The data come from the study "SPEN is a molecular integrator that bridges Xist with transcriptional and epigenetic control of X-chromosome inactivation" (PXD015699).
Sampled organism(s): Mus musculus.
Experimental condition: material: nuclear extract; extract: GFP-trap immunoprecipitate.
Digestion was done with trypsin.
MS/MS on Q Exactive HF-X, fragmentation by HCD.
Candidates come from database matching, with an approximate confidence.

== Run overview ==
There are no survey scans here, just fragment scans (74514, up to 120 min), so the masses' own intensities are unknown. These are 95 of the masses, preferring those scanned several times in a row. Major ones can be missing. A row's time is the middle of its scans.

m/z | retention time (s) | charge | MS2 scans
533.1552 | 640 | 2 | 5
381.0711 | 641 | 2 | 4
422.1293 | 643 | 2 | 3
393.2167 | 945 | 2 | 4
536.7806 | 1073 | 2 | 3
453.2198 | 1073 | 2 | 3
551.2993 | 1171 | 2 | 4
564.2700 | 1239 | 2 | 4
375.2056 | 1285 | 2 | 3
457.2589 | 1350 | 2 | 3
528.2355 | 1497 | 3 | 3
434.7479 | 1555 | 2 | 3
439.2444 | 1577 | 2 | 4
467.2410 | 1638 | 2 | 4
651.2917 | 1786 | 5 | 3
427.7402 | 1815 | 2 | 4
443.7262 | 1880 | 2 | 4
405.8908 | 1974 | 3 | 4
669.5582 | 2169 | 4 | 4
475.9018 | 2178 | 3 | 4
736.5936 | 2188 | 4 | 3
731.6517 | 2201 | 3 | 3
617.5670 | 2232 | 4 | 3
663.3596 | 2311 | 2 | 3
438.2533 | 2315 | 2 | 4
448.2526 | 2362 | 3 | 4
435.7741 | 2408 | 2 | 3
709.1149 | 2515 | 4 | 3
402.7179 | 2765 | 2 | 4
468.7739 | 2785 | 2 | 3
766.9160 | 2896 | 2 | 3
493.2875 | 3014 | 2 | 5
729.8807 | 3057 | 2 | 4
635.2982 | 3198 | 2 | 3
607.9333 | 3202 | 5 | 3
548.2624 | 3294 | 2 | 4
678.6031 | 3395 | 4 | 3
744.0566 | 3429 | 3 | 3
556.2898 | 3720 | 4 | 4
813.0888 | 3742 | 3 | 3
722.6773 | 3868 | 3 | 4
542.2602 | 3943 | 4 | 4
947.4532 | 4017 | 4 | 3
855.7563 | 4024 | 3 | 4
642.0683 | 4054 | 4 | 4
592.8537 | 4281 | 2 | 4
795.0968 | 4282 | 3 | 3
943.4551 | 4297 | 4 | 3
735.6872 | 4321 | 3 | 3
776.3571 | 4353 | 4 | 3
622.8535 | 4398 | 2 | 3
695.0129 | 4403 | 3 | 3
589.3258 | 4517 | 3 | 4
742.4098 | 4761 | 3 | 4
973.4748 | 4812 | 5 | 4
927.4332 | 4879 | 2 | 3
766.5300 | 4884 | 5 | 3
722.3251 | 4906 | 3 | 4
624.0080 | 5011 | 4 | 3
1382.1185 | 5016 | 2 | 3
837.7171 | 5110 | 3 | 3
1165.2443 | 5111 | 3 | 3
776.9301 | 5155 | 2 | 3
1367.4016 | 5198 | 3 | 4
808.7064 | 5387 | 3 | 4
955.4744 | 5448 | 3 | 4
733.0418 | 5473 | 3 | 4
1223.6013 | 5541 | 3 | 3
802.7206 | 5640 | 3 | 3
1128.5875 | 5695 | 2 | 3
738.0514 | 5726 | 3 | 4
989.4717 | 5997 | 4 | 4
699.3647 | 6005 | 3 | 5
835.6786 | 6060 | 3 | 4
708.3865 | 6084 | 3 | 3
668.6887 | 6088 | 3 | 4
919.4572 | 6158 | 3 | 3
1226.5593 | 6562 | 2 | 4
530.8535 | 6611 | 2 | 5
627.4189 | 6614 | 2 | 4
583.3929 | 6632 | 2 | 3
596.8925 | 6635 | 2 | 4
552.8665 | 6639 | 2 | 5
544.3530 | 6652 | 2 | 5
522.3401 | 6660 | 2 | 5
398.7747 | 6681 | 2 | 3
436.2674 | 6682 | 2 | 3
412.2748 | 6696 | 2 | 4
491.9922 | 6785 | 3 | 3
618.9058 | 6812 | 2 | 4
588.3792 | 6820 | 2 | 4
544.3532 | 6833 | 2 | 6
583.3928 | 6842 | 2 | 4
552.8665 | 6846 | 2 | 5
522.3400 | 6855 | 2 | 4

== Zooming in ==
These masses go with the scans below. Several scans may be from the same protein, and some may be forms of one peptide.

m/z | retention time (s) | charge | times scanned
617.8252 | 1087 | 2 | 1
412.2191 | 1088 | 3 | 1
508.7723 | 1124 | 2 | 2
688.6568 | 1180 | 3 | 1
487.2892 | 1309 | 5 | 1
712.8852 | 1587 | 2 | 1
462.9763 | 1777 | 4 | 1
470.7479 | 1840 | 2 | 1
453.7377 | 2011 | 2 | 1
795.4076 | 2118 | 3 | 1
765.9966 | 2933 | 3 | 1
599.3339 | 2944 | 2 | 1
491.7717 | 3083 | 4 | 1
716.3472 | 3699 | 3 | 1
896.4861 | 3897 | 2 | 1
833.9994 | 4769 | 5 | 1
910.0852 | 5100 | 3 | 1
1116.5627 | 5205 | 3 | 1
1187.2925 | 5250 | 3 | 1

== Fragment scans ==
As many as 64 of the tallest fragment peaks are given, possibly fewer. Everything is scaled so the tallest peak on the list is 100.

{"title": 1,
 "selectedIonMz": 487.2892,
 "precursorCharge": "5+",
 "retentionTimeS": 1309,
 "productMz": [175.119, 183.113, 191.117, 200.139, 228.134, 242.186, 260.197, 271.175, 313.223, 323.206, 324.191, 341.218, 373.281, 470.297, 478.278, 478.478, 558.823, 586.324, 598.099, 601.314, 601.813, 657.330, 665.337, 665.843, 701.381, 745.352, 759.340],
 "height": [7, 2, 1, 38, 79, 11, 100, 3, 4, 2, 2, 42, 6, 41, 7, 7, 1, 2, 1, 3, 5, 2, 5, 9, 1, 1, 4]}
Call: unassigned

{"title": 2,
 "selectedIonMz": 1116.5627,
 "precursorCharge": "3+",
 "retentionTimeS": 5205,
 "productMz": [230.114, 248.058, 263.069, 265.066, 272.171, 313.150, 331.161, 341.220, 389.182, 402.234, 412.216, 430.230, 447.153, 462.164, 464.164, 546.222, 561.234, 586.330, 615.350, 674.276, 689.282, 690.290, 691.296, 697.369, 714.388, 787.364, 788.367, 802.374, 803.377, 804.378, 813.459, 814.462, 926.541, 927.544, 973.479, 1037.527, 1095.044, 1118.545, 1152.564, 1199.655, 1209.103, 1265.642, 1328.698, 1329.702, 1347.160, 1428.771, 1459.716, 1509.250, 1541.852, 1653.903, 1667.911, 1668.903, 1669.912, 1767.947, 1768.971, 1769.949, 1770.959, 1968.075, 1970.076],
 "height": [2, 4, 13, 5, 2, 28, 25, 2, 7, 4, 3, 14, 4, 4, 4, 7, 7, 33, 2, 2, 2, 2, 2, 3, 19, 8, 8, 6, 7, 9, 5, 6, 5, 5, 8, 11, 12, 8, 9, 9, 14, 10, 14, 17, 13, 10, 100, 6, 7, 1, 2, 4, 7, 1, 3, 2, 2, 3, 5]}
Call: TTQVPQYILDDFIQNDRAAECNIVVTQPR - 90%
Protein: ATP-dependent RNA helicase A (Dhx9, O70133)
Peak identities:
- y2, 272.171
- y8, 926.541
- y18++, 1037.527
- y19++, 1095.044
- y20++, 1152.564
- y21++, 1209.103
- y22++, 1265.642
- y23++, 1347.160
- y25++, 1459.716
- y26++, 1509.250
- b3, 331.161
- b4, 430.230
- b3-H2O, 313.150
- b4-H2O, 412.216
- a4, 402.234
- int(TQ), 230.114
- int(PQY), 389.182
- int(PQYIL), 615.350
- y8 13C, 927.544

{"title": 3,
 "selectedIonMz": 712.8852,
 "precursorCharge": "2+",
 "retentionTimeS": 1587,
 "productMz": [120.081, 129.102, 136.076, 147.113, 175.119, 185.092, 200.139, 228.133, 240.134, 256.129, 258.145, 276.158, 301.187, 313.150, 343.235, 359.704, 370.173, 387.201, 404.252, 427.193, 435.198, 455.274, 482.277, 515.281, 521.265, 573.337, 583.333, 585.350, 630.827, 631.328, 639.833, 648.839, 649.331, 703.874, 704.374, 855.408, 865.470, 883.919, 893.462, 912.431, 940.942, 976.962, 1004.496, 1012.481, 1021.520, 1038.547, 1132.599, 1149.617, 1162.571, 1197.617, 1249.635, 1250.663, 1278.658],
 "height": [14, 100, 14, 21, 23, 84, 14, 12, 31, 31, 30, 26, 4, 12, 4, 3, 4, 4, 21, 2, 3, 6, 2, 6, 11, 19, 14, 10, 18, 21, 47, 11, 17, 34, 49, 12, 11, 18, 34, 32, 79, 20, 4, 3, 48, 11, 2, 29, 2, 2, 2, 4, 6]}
Call: ARLNQYFQKEK - 99%
Protein: ATP-dependent RNA helicase A (Dhx9, O70133)
Peak identities:
- y1, 147.113
- y2, 276.158
- y3, 404.252
- y9, 1197.617
- b4, 455.274
- b5, 583.333
- b7, 893.462
- b8, 1021.520
- b9, 1149.617
- b10, 1278.658
- b10++, 639.833
- y1-H2O, 129.102
- y2-H2O, 258.145
- y4-NH3, 515.281
- b8-NH3, 1004.496
- b9-NH3, 1132.599
- b10-H2O++, 630.827
- a7, 865.470
- a10, 1250.663
- parent-H2O++, 703.874
- parent-NH3++, 704.374
- int(LN-CO), 200.139
- int(LN), 228.133
- immonium F, 120.081
- immonium Y, 136.076
- b10-H2O++ 13C, 631.328

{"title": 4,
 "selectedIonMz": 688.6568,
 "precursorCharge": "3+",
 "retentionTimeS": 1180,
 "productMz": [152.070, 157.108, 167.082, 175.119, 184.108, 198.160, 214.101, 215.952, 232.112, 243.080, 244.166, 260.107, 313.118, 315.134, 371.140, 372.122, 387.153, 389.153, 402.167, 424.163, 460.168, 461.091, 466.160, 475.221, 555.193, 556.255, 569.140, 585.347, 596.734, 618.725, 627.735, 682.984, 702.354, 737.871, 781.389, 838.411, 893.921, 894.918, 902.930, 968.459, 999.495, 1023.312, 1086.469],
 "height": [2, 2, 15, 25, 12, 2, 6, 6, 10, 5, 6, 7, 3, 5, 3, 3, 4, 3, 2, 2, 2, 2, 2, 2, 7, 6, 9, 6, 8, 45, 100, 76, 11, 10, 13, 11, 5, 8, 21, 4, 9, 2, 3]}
Call: QMENSASESASARPSRAER - 90%
Protein: E3 ubiquitin-protein ligase RLIM (Rlim, Q9WTV7)
Peak identities:
- y1, 175.119
- y13++, 702.354
- y14++, 737.871
- y15++, 781.389
- y16++, 838.411
- y17++, 902.930
- y18++, 968.459
- b2, 260.107
- b3, 389.153
- y1-H2O, 157.108
- y17-H2O++, 893.921
- b2-NH3, 243.080
- b3-H2O, 371.140
- b3-NH3, 372.122
- a2, 232.112
- parent-NH3+++, 682.984

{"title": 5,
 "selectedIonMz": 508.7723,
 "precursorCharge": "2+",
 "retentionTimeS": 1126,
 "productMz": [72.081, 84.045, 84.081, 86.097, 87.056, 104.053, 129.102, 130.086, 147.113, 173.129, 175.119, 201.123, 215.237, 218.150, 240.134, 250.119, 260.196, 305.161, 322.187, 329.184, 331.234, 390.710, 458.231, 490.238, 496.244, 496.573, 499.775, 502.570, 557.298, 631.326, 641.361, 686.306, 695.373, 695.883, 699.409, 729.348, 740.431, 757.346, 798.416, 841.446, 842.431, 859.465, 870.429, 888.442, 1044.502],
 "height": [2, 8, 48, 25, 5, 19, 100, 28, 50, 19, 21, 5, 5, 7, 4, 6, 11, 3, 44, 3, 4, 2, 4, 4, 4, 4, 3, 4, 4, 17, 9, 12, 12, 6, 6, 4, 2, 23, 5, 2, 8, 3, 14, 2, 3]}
Call: no peptide assigned

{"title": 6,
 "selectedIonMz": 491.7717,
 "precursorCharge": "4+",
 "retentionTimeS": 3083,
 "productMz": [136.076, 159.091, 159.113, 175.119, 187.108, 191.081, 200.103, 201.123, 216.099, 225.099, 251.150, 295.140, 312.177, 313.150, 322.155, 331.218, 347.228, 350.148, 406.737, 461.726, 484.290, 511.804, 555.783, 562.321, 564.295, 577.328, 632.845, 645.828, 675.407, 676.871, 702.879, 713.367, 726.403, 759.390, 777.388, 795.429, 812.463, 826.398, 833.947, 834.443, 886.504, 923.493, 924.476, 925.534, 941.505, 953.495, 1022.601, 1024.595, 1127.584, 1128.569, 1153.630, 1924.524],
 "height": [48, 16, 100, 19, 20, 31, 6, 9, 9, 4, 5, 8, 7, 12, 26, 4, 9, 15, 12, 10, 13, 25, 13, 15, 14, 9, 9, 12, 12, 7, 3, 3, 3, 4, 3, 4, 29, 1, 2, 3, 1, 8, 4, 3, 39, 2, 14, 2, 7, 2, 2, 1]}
Call: LSPSQVAQMPLHLHLHR - 99%
Protein: Mitochondrial mRNA pseudouridine synthase Rpusd3 (Rpusd3, Q14AI6)
Peak identities:
- y1, 175.119
- y2, 312.177
- y4, 562.321
- y5, 675.407
- y6, 812.463
- y6++, 406.737
- y7, 925.534
- y8, 1022.601
- y8++, 511.804
- y9, 1153.630
- y9++, 577.328
- y11++, 676.871
- y12++, 726.403
- y14++, 833.947
- b2, 201.123
- y6-NH3, 795.429
- y10-NH3++, 632.845
- b9-H2O, 924.476
- int(PSQ-H2O), 295.140
- int(PSQ), 313.150
- y14++ 13C, 834.443

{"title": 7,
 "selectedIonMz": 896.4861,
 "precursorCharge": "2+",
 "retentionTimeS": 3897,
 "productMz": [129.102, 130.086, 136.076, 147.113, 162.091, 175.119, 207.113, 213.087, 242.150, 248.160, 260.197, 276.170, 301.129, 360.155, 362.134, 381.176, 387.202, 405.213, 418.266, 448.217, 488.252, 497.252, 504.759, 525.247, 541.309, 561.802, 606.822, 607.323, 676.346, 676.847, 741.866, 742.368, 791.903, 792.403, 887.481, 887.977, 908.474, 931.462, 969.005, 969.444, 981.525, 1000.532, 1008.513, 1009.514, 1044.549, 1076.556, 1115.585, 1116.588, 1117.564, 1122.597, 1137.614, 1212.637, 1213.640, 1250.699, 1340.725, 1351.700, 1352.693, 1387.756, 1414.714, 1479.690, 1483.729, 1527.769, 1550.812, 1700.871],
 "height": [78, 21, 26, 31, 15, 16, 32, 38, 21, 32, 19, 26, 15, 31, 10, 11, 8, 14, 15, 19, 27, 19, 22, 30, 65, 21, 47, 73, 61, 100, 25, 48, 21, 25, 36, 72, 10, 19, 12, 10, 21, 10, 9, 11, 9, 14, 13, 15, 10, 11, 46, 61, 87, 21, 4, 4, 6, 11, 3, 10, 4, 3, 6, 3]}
Call: QLYHLGVIEAYSGLTK - 99%
Protein: ATP-dependent RNA helicase A (Dhx9, O70133)
Peak identities:
- y1, 147.113
- y2, 248.160
- y4, 418.266
- y9, 981.525
- y11, 1137.614
- y12, 1250.699
- y13, 1387.756
- y14, 1550.812
- b2, 242.150
- b3, 405.213
- y1-H2O, 129.102
- y1-NH3, 130.086
- b3-H2O, 387.202
- b4-NH3, 525.247
- parent-H2O++, 887.481
- parent-NH3++, 887.977
- immonium Y, 136.076
Likely co-fragmented peptide: LEEERHTLITEMVALNPDFKPPADYKPPATR [z=4] - y1 175.119, y5 541.309, b8 1008.513, y10 1115.585, y11 1212.637, y12 1340.725

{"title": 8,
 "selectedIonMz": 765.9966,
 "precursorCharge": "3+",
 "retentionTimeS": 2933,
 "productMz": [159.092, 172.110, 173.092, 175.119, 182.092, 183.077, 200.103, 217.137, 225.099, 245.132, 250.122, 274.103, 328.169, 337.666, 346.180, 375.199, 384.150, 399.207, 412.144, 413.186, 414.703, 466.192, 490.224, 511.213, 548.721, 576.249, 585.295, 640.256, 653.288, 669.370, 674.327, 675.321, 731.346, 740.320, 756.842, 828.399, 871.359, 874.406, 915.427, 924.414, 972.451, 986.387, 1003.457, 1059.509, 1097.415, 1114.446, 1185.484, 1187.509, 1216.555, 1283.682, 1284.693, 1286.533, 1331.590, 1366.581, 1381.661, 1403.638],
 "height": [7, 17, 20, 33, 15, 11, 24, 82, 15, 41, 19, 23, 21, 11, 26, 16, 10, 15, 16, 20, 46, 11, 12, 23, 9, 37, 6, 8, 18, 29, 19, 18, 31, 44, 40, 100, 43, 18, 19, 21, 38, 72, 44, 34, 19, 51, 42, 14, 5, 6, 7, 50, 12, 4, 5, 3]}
Call: AEENNSGVESSGYGSPGPTWDR - 90%
Protein: ATP-dependent RNA helicase A (Dhx9, O70133)
Peak identities:
- y1, 175.119
- y5, 674.327
- y5++, 337.666
- y6, 731.346
- y7, 828.399
- y7++, 414.703
- y8, 915.427
- y9, 972.451
- b2-H2O, 183.077
- a2, 173.092
- immonium W, 159.092
Likely co-fragmented peptide: MLTAQDMSYDEAR [z=2] - b2 245.132, b3 346.180, y3 375.199, y4 490.224, y5 653.288, y6 740.320, y7 871.359, y8 986.387, y9 1114.446, y10 1185.484, y11 1286.533

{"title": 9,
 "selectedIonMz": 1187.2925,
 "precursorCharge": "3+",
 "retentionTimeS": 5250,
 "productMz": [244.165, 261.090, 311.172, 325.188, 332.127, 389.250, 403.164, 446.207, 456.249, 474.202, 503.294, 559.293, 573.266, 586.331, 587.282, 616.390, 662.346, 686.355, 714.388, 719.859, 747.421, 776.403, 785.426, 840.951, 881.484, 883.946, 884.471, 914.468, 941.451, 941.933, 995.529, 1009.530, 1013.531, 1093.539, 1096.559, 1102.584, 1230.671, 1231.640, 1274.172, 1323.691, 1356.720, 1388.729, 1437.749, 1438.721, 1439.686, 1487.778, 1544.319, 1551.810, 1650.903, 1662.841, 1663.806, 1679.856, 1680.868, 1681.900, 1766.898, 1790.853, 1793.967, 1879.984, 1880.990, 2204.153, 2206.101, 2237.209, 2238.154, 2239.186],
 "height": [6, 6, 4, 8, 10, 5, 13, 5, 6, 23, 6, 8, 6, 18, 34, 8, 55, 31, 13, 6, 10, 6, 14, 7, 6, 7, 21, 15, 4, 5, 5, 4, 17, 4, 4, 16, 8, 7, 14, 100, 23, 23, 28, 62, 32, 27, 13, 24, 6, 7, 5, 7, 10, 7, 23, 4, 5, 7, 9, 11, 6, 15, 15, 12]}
Call: AAMEALVVEVSKQPNIISQLDPVNEHMLNTIR - 99%
Protein: ATP-dependent RNA helicase A (Dhx9, O70133)
Peak identities:
- y3, 389.250
- y4, 503.294
- y5, 616.390
- y6, 747.421
- y7, 884.471
- y11, 1323.691
- y11++, 662.346
- y12, 1438.721
- y12++, 719.859
- y13, 1551.810
- y13++, 776.403
- y14, 1679.856
- y15, 1766.898
- y15++, 883.946
- y16, 1879.984
- y19, 2204.153
- y19++, 1102.584
- y21++, 1230.671
- y25++, 1437.749
- b4, 403.164
- b5, 474.202
- b6, 587.282
- b7, 686.355
- b8, 785.426
- b9, 914.468
- b10, 1013.531
- b13, 1356.720
- b16, 1680.868
- b16++, 840.951
- b17, 1793.967
- b18, 1880.990
- b21, 2237.209
- b24++, 1274.172
- y14-NH3, 1662.841
- b10-H2O, 995.529
- a5, 446.207
- a6, 559.293
- int(ME), 261.090
- int(PVN), 311.172
- int(PNI), 325.188
- int(AME), 332.127

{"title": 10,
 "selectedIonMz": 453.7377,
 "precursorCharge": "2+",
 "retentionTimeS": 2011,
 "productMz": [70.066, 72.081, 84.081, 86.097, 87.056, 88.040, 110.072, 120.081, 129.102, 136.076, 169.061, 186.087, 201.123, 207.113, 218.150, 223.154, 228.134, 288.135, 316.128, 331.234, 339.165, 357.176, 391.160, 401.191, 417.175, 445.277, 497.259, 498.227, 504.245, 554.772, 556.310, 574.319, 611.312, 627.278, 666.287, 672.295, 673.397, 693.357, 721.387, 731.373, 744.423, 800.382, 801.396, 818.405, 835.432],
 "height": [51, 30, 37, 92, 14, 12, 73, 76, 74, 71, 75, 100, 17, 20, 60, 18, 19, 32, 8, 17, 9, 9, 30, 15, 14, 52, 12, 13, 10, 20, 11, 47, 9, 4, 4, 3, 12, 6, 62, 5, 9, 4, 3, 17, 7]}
Call: ANFENLAK - 99%
Protein: Src substrate cortactin (Cttn, Q60598)
Peak identities:
- y2, 218.150
- y3, 331.234
- y4, 445.277
- y5, 574.319
- y6, 721.387
- y7, 835.432
- b2, 186.087
- y1-H2O, 129.102
- y2-NH3, 201.123
- y5-H2O, 556.310
- y7-NH3, 818.405
- b2-NH3, 169.061
- b3-NH3, 316.128
- b6-NH3, 672.295
- int(NL), 228.134
- int(ENL-H2O), 339.165
- int(ENL), 357.176
- int(NFE), 391.160
- int(FENL), 504.245
- immonium K-NH3, 84.081
- immonium L/I, 86.097
- immonium N, 87.056
- immonium F, 120.081

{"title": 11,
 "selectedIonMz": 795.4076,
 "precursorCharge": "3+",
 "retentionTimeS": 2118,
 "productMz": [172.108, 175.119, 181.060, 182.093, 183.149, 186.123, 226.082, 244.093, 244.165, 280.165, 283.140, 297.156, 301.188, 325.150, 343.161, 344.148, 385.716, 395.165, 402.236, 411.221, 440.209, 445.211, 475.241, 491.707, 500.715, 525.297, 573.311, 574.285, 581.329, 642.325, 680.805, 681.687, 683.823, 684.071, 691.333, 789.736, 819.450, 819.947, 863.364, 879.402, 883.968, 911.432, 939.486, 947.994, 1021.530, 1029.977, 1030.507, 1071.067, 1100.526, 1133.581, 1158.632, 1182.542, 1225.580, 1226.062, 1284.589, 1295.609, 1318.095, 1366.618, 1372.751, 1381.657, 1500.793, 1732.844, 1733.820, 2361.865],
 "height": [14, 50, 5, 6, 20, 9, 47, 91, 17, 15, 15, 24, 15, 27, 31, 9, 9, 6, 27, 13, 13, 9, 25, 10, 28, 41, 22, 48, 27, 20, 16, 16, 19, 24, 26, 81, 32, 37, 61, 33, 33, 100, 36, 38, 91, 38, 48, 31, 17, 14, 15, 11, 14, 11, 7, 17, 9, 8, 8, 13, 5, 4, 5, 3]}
Call: ENVFQEHQTLKEKELETGPK - 99%
Protein: Src substrate cortactin (Cttn, Q60598)
Peak identities:
- y2, 244.165
- y3, 301.188
- y4, 402.236
- y10, 1158.632
- y12, 1372.751
- y14++, 819.450
- y15++, 883.968
- y16++, 947.994
- y17++, 1021.530
- y18++, 1071.067
- b2, 244.093
- b3, 343.161
- y16-NH3++, 939.486
- b2-H2O, 226.082
- b3-H2O, 325.150
- parent-NH3+++, 789.736
- int(QEH), 395.165
- y14++ 13C, 819.947

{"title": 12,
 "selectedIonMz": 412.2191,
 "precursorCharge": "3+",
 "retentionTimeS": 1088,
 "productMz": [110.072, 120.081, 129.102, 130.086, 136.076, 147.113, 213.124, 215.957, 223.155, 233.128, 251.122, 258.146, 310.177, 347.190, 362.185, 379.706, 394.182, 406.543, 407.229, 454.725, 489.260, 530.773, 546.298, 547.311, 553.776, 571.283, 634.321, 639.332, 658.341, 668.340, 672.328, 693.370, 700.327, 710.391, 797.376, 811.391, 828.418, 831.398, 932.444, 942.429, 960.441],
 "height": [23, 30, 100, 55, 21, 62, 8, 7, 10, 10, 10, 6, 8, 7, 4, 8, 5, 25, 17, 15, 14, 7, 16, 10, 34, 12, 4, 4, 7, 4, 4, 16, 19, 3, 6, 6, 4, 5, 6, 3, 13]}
Call: KEGERVEPYK - 99%
Protein: ATP-dependent RNA helicase A (Dhx9, O70133)
Peak identities:
- y1, 147.113
- y2, 310.177
- y3, 407.229
- y8++, 489.260
- y9++, 553.776
- b2, 258.146
- b7, 828.418
- y1-H2O, 129.102
- y1-NH3, 130.086
- b7-NH3, 811.391
- b8-NH3++, 454.725
- parent-NH3+++, 406.543
- immonium Y, 136.076

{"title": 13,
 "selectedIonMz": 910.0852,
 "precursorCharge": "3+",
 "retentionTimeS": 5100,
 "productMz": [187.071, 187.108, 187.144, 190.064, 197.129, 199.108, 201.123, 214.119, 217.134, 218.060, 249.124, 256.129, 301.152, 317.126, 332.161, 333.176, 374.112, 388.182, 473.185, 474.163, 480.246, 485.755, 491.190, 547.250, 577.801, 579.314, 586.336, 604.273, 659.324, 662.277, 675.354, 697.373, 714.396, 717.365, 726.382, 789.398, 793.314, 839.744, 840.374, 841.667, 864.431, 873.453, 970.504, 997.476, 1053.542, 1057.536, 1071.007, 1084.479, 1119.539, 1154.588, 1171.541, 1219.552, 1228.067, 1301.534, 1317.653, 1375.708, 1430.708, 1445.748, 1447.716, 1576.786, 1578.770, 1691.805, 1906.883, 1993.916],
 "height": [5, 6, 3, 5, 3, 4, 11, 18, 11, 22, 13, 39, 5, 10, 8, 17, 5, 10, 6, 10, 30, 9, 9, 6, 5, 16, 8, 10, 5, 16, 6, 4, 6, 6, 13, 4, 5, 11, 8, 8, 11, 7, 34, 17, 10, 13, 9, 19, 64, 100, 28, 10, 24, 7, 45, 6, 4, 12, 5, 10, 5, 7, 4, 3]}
Call: SSVNCPFSSQDMKYPSPFFVFGEK - 99%
Protein: ATP-dependent RNA helicase A (Dhx9, O70133)
Peak identities:
- y3, 333.176
- y4, 480.246
- y5, 579.314
- y6, 726.382
- y7, 873.453
- y8, 970.504
- y8++, 485.755
- y9, 1057.536
- y10, 1154.588
- y10++, 577.801
- y11, 1317.653
- y11++, 659.324
- y12, 1445.748
- y13, 1576.786
- y14, 1691.805
- y17++, 997.476
- y18++, 1071.007
- y19++, 1119.539
- y21++, 1228.067
- b4, 388.182
- b5, 491.190
- y21-NH3++, 1219.552
- b3-H2O, 256.129
- b5-H2O, 473.185
- b5-NH3, 474.163
- int(GE), 187.071
- int(SV), 187.108
- int(NC-CO), 190.064
- int(VN), 214.119
- int(NC), 218.060
- int(SVN), 301.152
- int(VNC), 317.126
- int(PFS), 332.161
- int(PFSSQ), 547.250
- int(PFSSQD), 662.277
- int(PSPFFV), 675.354

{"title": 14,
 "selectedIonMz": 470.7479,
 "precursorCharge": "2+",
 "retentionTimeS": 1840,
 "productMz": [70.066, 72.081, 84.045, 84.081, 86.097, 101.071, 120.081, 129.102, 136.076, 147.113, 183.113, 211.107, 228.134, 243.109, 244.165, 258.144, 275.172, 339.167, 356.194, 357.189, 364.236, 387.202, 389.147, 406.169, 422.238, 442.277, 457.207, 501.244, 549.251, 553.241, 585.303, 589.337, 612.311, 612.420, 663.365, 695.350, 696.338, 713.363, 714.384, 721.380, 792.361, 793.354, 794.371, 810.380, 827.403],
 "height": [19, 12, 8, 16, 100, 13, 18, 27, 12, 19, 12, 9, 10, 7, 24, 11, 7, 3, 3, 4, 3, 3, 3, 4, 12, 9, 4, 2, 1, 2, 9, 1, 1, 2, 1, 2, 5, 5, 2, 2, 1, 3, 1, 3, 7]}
Call: LNQYFQK - 99%
Protein: ATP-dependent RNA helicase A (Dhx9, O70133)
Peak identities:
- y1, 147.113
- y2, 275.172
- y3, 422.238
- y4, 585.303
- y5, 713.363
- y5++, 357.189
- y6, 827.403
- b2, 228.134
- b3, 356.194
- b6, 794.371
- y1-H2O, 129.102
- y2-NH3, 258.144
- y5-NH3, 696.338
- y6-NH3, 810.380
- b2-NH3, 211.107
- b3-NH3, 339.167
- b4-H2O, 501.244
- int(NQ), 243.109
- int(NQY), 406.169
- int(NQYF), 553.241
- immonium Q-NH3, 84.045
- immonium K-NH3, 84.081
- immonium L/I, 86.097
- immonium Q, 101.071
- immonium F, 120.081
- immonium Y, 136.076

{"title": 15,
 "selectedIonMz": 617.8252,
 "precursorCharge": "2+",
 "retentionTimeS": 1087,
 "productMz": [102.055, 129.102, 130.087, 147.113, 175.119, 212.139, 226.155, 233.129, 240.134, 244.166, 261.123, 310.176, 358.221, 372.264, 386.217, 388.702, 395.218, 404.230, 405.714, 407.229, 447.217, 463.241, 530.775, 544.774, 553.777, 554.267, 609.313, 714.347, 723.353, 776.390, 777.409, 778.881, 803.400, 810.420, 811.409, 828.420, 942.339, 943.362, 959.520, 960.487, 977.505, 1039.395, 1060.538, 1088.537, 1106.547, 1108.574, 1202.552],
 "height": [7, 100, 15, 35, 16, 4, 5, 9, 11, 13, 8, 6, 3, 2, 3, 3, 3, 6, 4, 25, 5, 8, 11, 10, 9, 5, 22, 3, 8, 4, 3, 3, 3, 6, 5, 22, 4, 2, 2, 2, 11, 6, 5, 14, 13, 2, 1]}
The same neutral mass as scan 12, in a different charge state and at about the same time. Recurring here: scan 12's b7, y1, y2, y3 and y9++.
Call: KEGERVEPYK - 98%
Protein: ATP-dependent RNA helicase A (Dhx9, O70133)
Peak identities:
- y1, 147.113
- y2, 310.176
- y3, 407.229
- y8, 977.505
- y9, 1106.547
- y9++, 553.777
- b7, 828.420
- b8++, 463.241
- b9, 1088.537
- b9++, 544.774
- y1-H2O, 129.102
- y1-NH3, 130.087
- y8-NH3, 960.487
- b2-H2O, 240.134
- b7-H2O++, 405.714
- a9, 1060.538
- parent-NH3++, 609.313
- int(PY-CO), 233.129
- int(PY), 261.123
- immonium E, 102.055

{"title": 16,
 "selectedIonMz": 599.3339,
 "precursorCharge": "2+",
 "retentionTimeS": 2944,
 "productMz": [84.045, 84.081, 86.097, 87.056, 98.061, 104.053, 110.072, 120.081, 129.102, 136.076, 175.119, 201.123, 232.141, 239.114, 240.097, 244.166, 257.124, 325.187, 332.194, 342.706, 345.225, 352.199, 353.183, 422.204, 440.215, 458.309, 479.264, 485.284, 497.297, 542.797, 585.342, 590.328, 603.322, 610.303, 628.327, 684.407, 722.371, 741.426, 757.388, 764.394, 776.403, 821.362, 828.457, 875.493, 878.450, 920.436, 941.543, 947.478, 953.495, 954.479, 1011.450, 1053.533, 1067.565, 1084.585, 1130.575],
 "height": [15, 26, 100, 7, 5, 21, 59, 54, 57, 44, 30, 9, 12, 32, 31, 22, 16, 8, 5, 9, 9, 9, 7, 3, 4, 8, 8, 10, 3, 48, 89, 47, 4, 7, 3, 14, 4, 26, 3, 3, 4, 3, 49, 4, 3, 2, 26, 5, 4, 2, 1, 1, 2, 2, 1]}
Call: QQISGPELLGR - 99%
Protein: E3 ubiquitin-protein ligase RLIM (Rlim, Q9WTV7)
Peak identities:
- y1, 175.119
- y2, 232.141
- y3, 345.225
- y4, 458.309
- y6, 684.407
- y6++, 342.706
- y7, 741.426
- y8, 828.457
- y9, 941.543
- b2, 257.124
- b2-H2O, 239.114
- b2-NH3, 240.097
- b3-H2O, 352.199
- b3-NH3, 353.183
- b4-NH3, 440.215
- parent-H2O++, 590.328
- int(IS), 201.123
- immonium E-H2O, 84.045
- immonium L/I, 86.097

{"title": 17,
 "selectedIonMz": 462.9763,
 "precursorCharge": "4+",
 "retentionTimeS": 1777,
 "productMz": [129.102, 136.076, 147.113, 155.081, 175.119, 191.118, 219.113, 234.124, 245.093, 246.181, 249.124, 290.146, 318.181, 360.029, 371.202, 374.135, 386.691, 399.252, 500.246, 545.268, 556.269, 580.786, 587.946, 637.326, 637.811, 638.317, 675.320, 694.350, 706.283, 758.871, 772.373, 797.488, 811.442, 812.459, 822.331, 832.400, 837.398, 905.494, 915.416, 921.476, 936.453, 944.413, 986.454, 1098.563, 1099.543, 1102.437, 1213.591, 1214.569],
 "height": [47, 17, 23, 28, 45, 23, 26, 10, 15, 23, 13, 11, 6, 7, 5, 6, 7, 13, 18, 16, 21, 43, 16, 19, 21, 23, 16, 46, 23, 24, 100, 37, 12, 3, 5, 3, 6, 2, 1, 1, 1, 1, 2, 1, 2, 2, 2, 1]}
Call: ANFENLAKEREQEDR - 98%
Protein: Src substrate cortactin (Cttn, Q60598)
Peak identities:
- y1, 175.119
- y2, 290.146
- y8++, 545.268
- y9++, 580.786
- y10++, 637.326
- y11++, 694.350
- y12++, 758.871
- y7-NH3, 944.413
- b9-H2O++, 500.246

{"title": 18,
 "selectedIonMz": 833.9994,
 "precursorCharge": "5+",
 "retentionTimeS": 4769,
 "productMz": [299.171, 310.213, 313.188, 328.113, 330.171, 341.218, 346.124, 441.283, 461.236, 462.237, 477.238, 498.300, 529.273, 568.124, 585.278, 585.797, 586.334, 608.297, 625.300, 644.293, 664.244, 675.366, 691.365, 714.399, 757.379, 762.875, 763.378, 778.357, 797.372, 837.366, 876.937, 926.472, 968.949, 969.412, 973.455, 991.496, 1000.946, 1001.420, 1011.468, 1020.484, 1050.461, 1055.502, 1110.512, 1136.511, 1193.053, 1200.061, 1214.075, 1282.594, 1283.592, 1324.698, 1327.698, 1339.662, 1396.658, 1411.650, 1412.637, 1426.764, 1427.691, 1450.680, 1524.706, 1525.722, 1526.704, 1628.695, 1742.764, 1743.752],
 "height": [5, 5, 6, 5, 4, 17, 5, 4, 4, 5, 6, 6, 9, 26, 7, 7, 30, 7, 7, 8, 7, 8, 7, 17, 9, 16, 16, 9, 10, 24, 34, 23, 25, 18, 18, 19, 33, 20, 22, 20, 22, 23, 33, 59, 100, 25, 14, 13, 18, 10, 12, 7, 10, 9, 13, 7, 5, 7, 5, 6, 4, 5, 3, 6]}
Call: DYYSRKEEQEVQATLESEEVDLNAGLHGNWTLENAK - 90%
Protein: ATP-dependent RNA helicase A (Dhx9, O70133)
Peak identities:
- y4, 461.236
- y6, 675.366
- y10++, 585.278
- y12, 1339.662
- y14++, 762.875
- y16++, 876.937
- y17++, 926.472
- y19++, 1055.502
- b12++, 778.357
- y14++ 13C, 763.378

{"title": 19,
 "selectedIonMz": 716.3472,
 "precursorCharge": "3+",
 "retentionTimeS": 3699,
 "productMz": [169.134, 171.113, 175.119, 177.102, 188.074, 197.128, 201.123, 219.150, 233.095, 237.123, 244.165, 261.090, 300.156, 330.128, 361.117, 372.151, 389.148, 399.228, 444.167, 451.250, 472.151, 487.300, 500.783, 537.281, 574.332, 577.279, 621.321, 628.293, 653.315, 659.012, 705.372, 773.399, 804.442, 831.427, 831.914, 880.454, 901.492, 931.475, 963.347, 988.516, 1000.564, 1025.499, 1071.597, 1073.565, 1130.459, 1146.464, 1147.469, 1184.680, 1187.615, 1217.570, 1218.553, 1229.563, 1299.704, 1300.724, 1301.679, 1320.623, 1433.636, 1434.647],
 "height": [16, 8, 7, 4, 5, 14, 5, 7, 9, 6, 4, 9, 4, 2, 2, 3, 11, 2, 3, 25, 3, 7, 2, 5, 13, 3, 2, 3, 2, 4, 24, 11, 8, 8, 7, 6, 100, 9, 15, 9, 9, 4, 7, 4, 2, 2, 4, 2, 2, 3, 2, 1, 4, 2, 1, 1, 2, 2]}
Call: MEQMNDVDLAVPVMSPSRK - 99%
Protein: Mitochondrial mRNA pseudouridine synthase Rpusd3 (Rpusd3, Q14AI6)
Peak identities:
- y4, 487.300
- y5, 574.332
- y6, 705.372
- y7, 804.442
- y8, 901.492
- y8++, 451.250
- y9, 1000.564
- y9++, 500.783
- y10, 1071.597
- y11, 1184.680
- y12, 1299.704
- b2, 261.090
- b3, 389.148
- b8, 963.347
- b10, 1147.469
- b10-NH3, 1130.459
- a2, 233.095
- int(VP-CO), 169.134
- int(AV), 171.113
- int(VP), 197.128
- int(DLA), 300.156
- int(DVD), 330.128
- int(MND), 361.117

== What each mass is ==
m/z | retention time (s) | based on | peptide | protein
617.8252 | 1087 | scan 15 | KEGERVEPYK | Dhx9
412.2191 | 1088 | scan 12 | KEGERVEPYK | Dhx9
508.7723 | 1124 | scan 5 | no label | -
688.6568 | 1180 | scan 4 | QMENSASESASARPSRAER | Rlim
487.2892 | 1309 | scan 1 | no label | -
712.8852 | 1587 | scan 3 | ARLNQYFQKEK | Dhx9
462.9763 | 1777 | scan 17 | ANFENLAKEREQEDR | Cttn
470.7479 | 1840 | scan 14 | LNQYFQK | Dhx9
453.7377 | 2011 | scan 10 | ANFENLAK | Cttn
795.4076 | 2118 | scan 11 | ENVFQEHQTLKEKELETGPK | Cttn
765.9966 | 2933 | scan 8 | AEENNSGVESSGYGSPGPTWDR | Dhx9
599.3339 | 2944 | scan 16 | QQISGPELLGR | Rlim
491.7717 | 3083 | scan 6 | LSPSQVAQMPLHLHLHR | Rpusd3
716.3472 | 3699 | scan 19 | MEQMNDVDLAVPVMSPSRK | Rpusd3
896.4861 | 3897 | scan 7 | QLYHLGVIEAYSGLTK | Dhx9
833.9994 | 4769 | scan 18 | DYYSRKEEQEVQATLESEEVDLNAGLHGNWTLENAK | Dhx9
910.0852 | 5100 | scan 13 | SSVNCPFSSQDMKYPSPFFVFGEK | Dhx9
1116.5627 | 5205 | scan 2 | TTQVPQYILDDFIQNDRAAECNIVVTQPR | Dhx9
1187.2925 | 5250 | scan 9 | AAMEALVVEVSKQPNIISQLDPVNEHMLNTIR | Dhx9

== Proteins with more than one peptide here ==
- Scans 2, 3, 7, 8, 9, 12, 13, 14, 15 and 18: 9 peptides of ATP-dependent RNA helicase A (Dhx9, O70133). These scans cover residues 122-143, 149-195, 251-266, 268-277, 420-448, 1027-1050 and 1106-1137 of its 1380 residues.
- Scans 4 and 16: 2 peptides of E3 ubiquitin-protein ligase RLIM (Rlim, Q9WTV7). These scans cover residues 174-192 and 266-276 of its 600 residues.
- Scans 6 and 19: 2 peptides of Mitochondrial mRNA pseudouridine synthase Rpusd3 (Rpusd3, Q14AI6). These scans cover residues 185-203 and 293-309 of its 344 residues.
- Scans 10, 11 and 17: 3 peptides of Src substrate cortactin (Cttn, Q60598). These scans cover residues 60-79 and 352-366 of its 546 residues.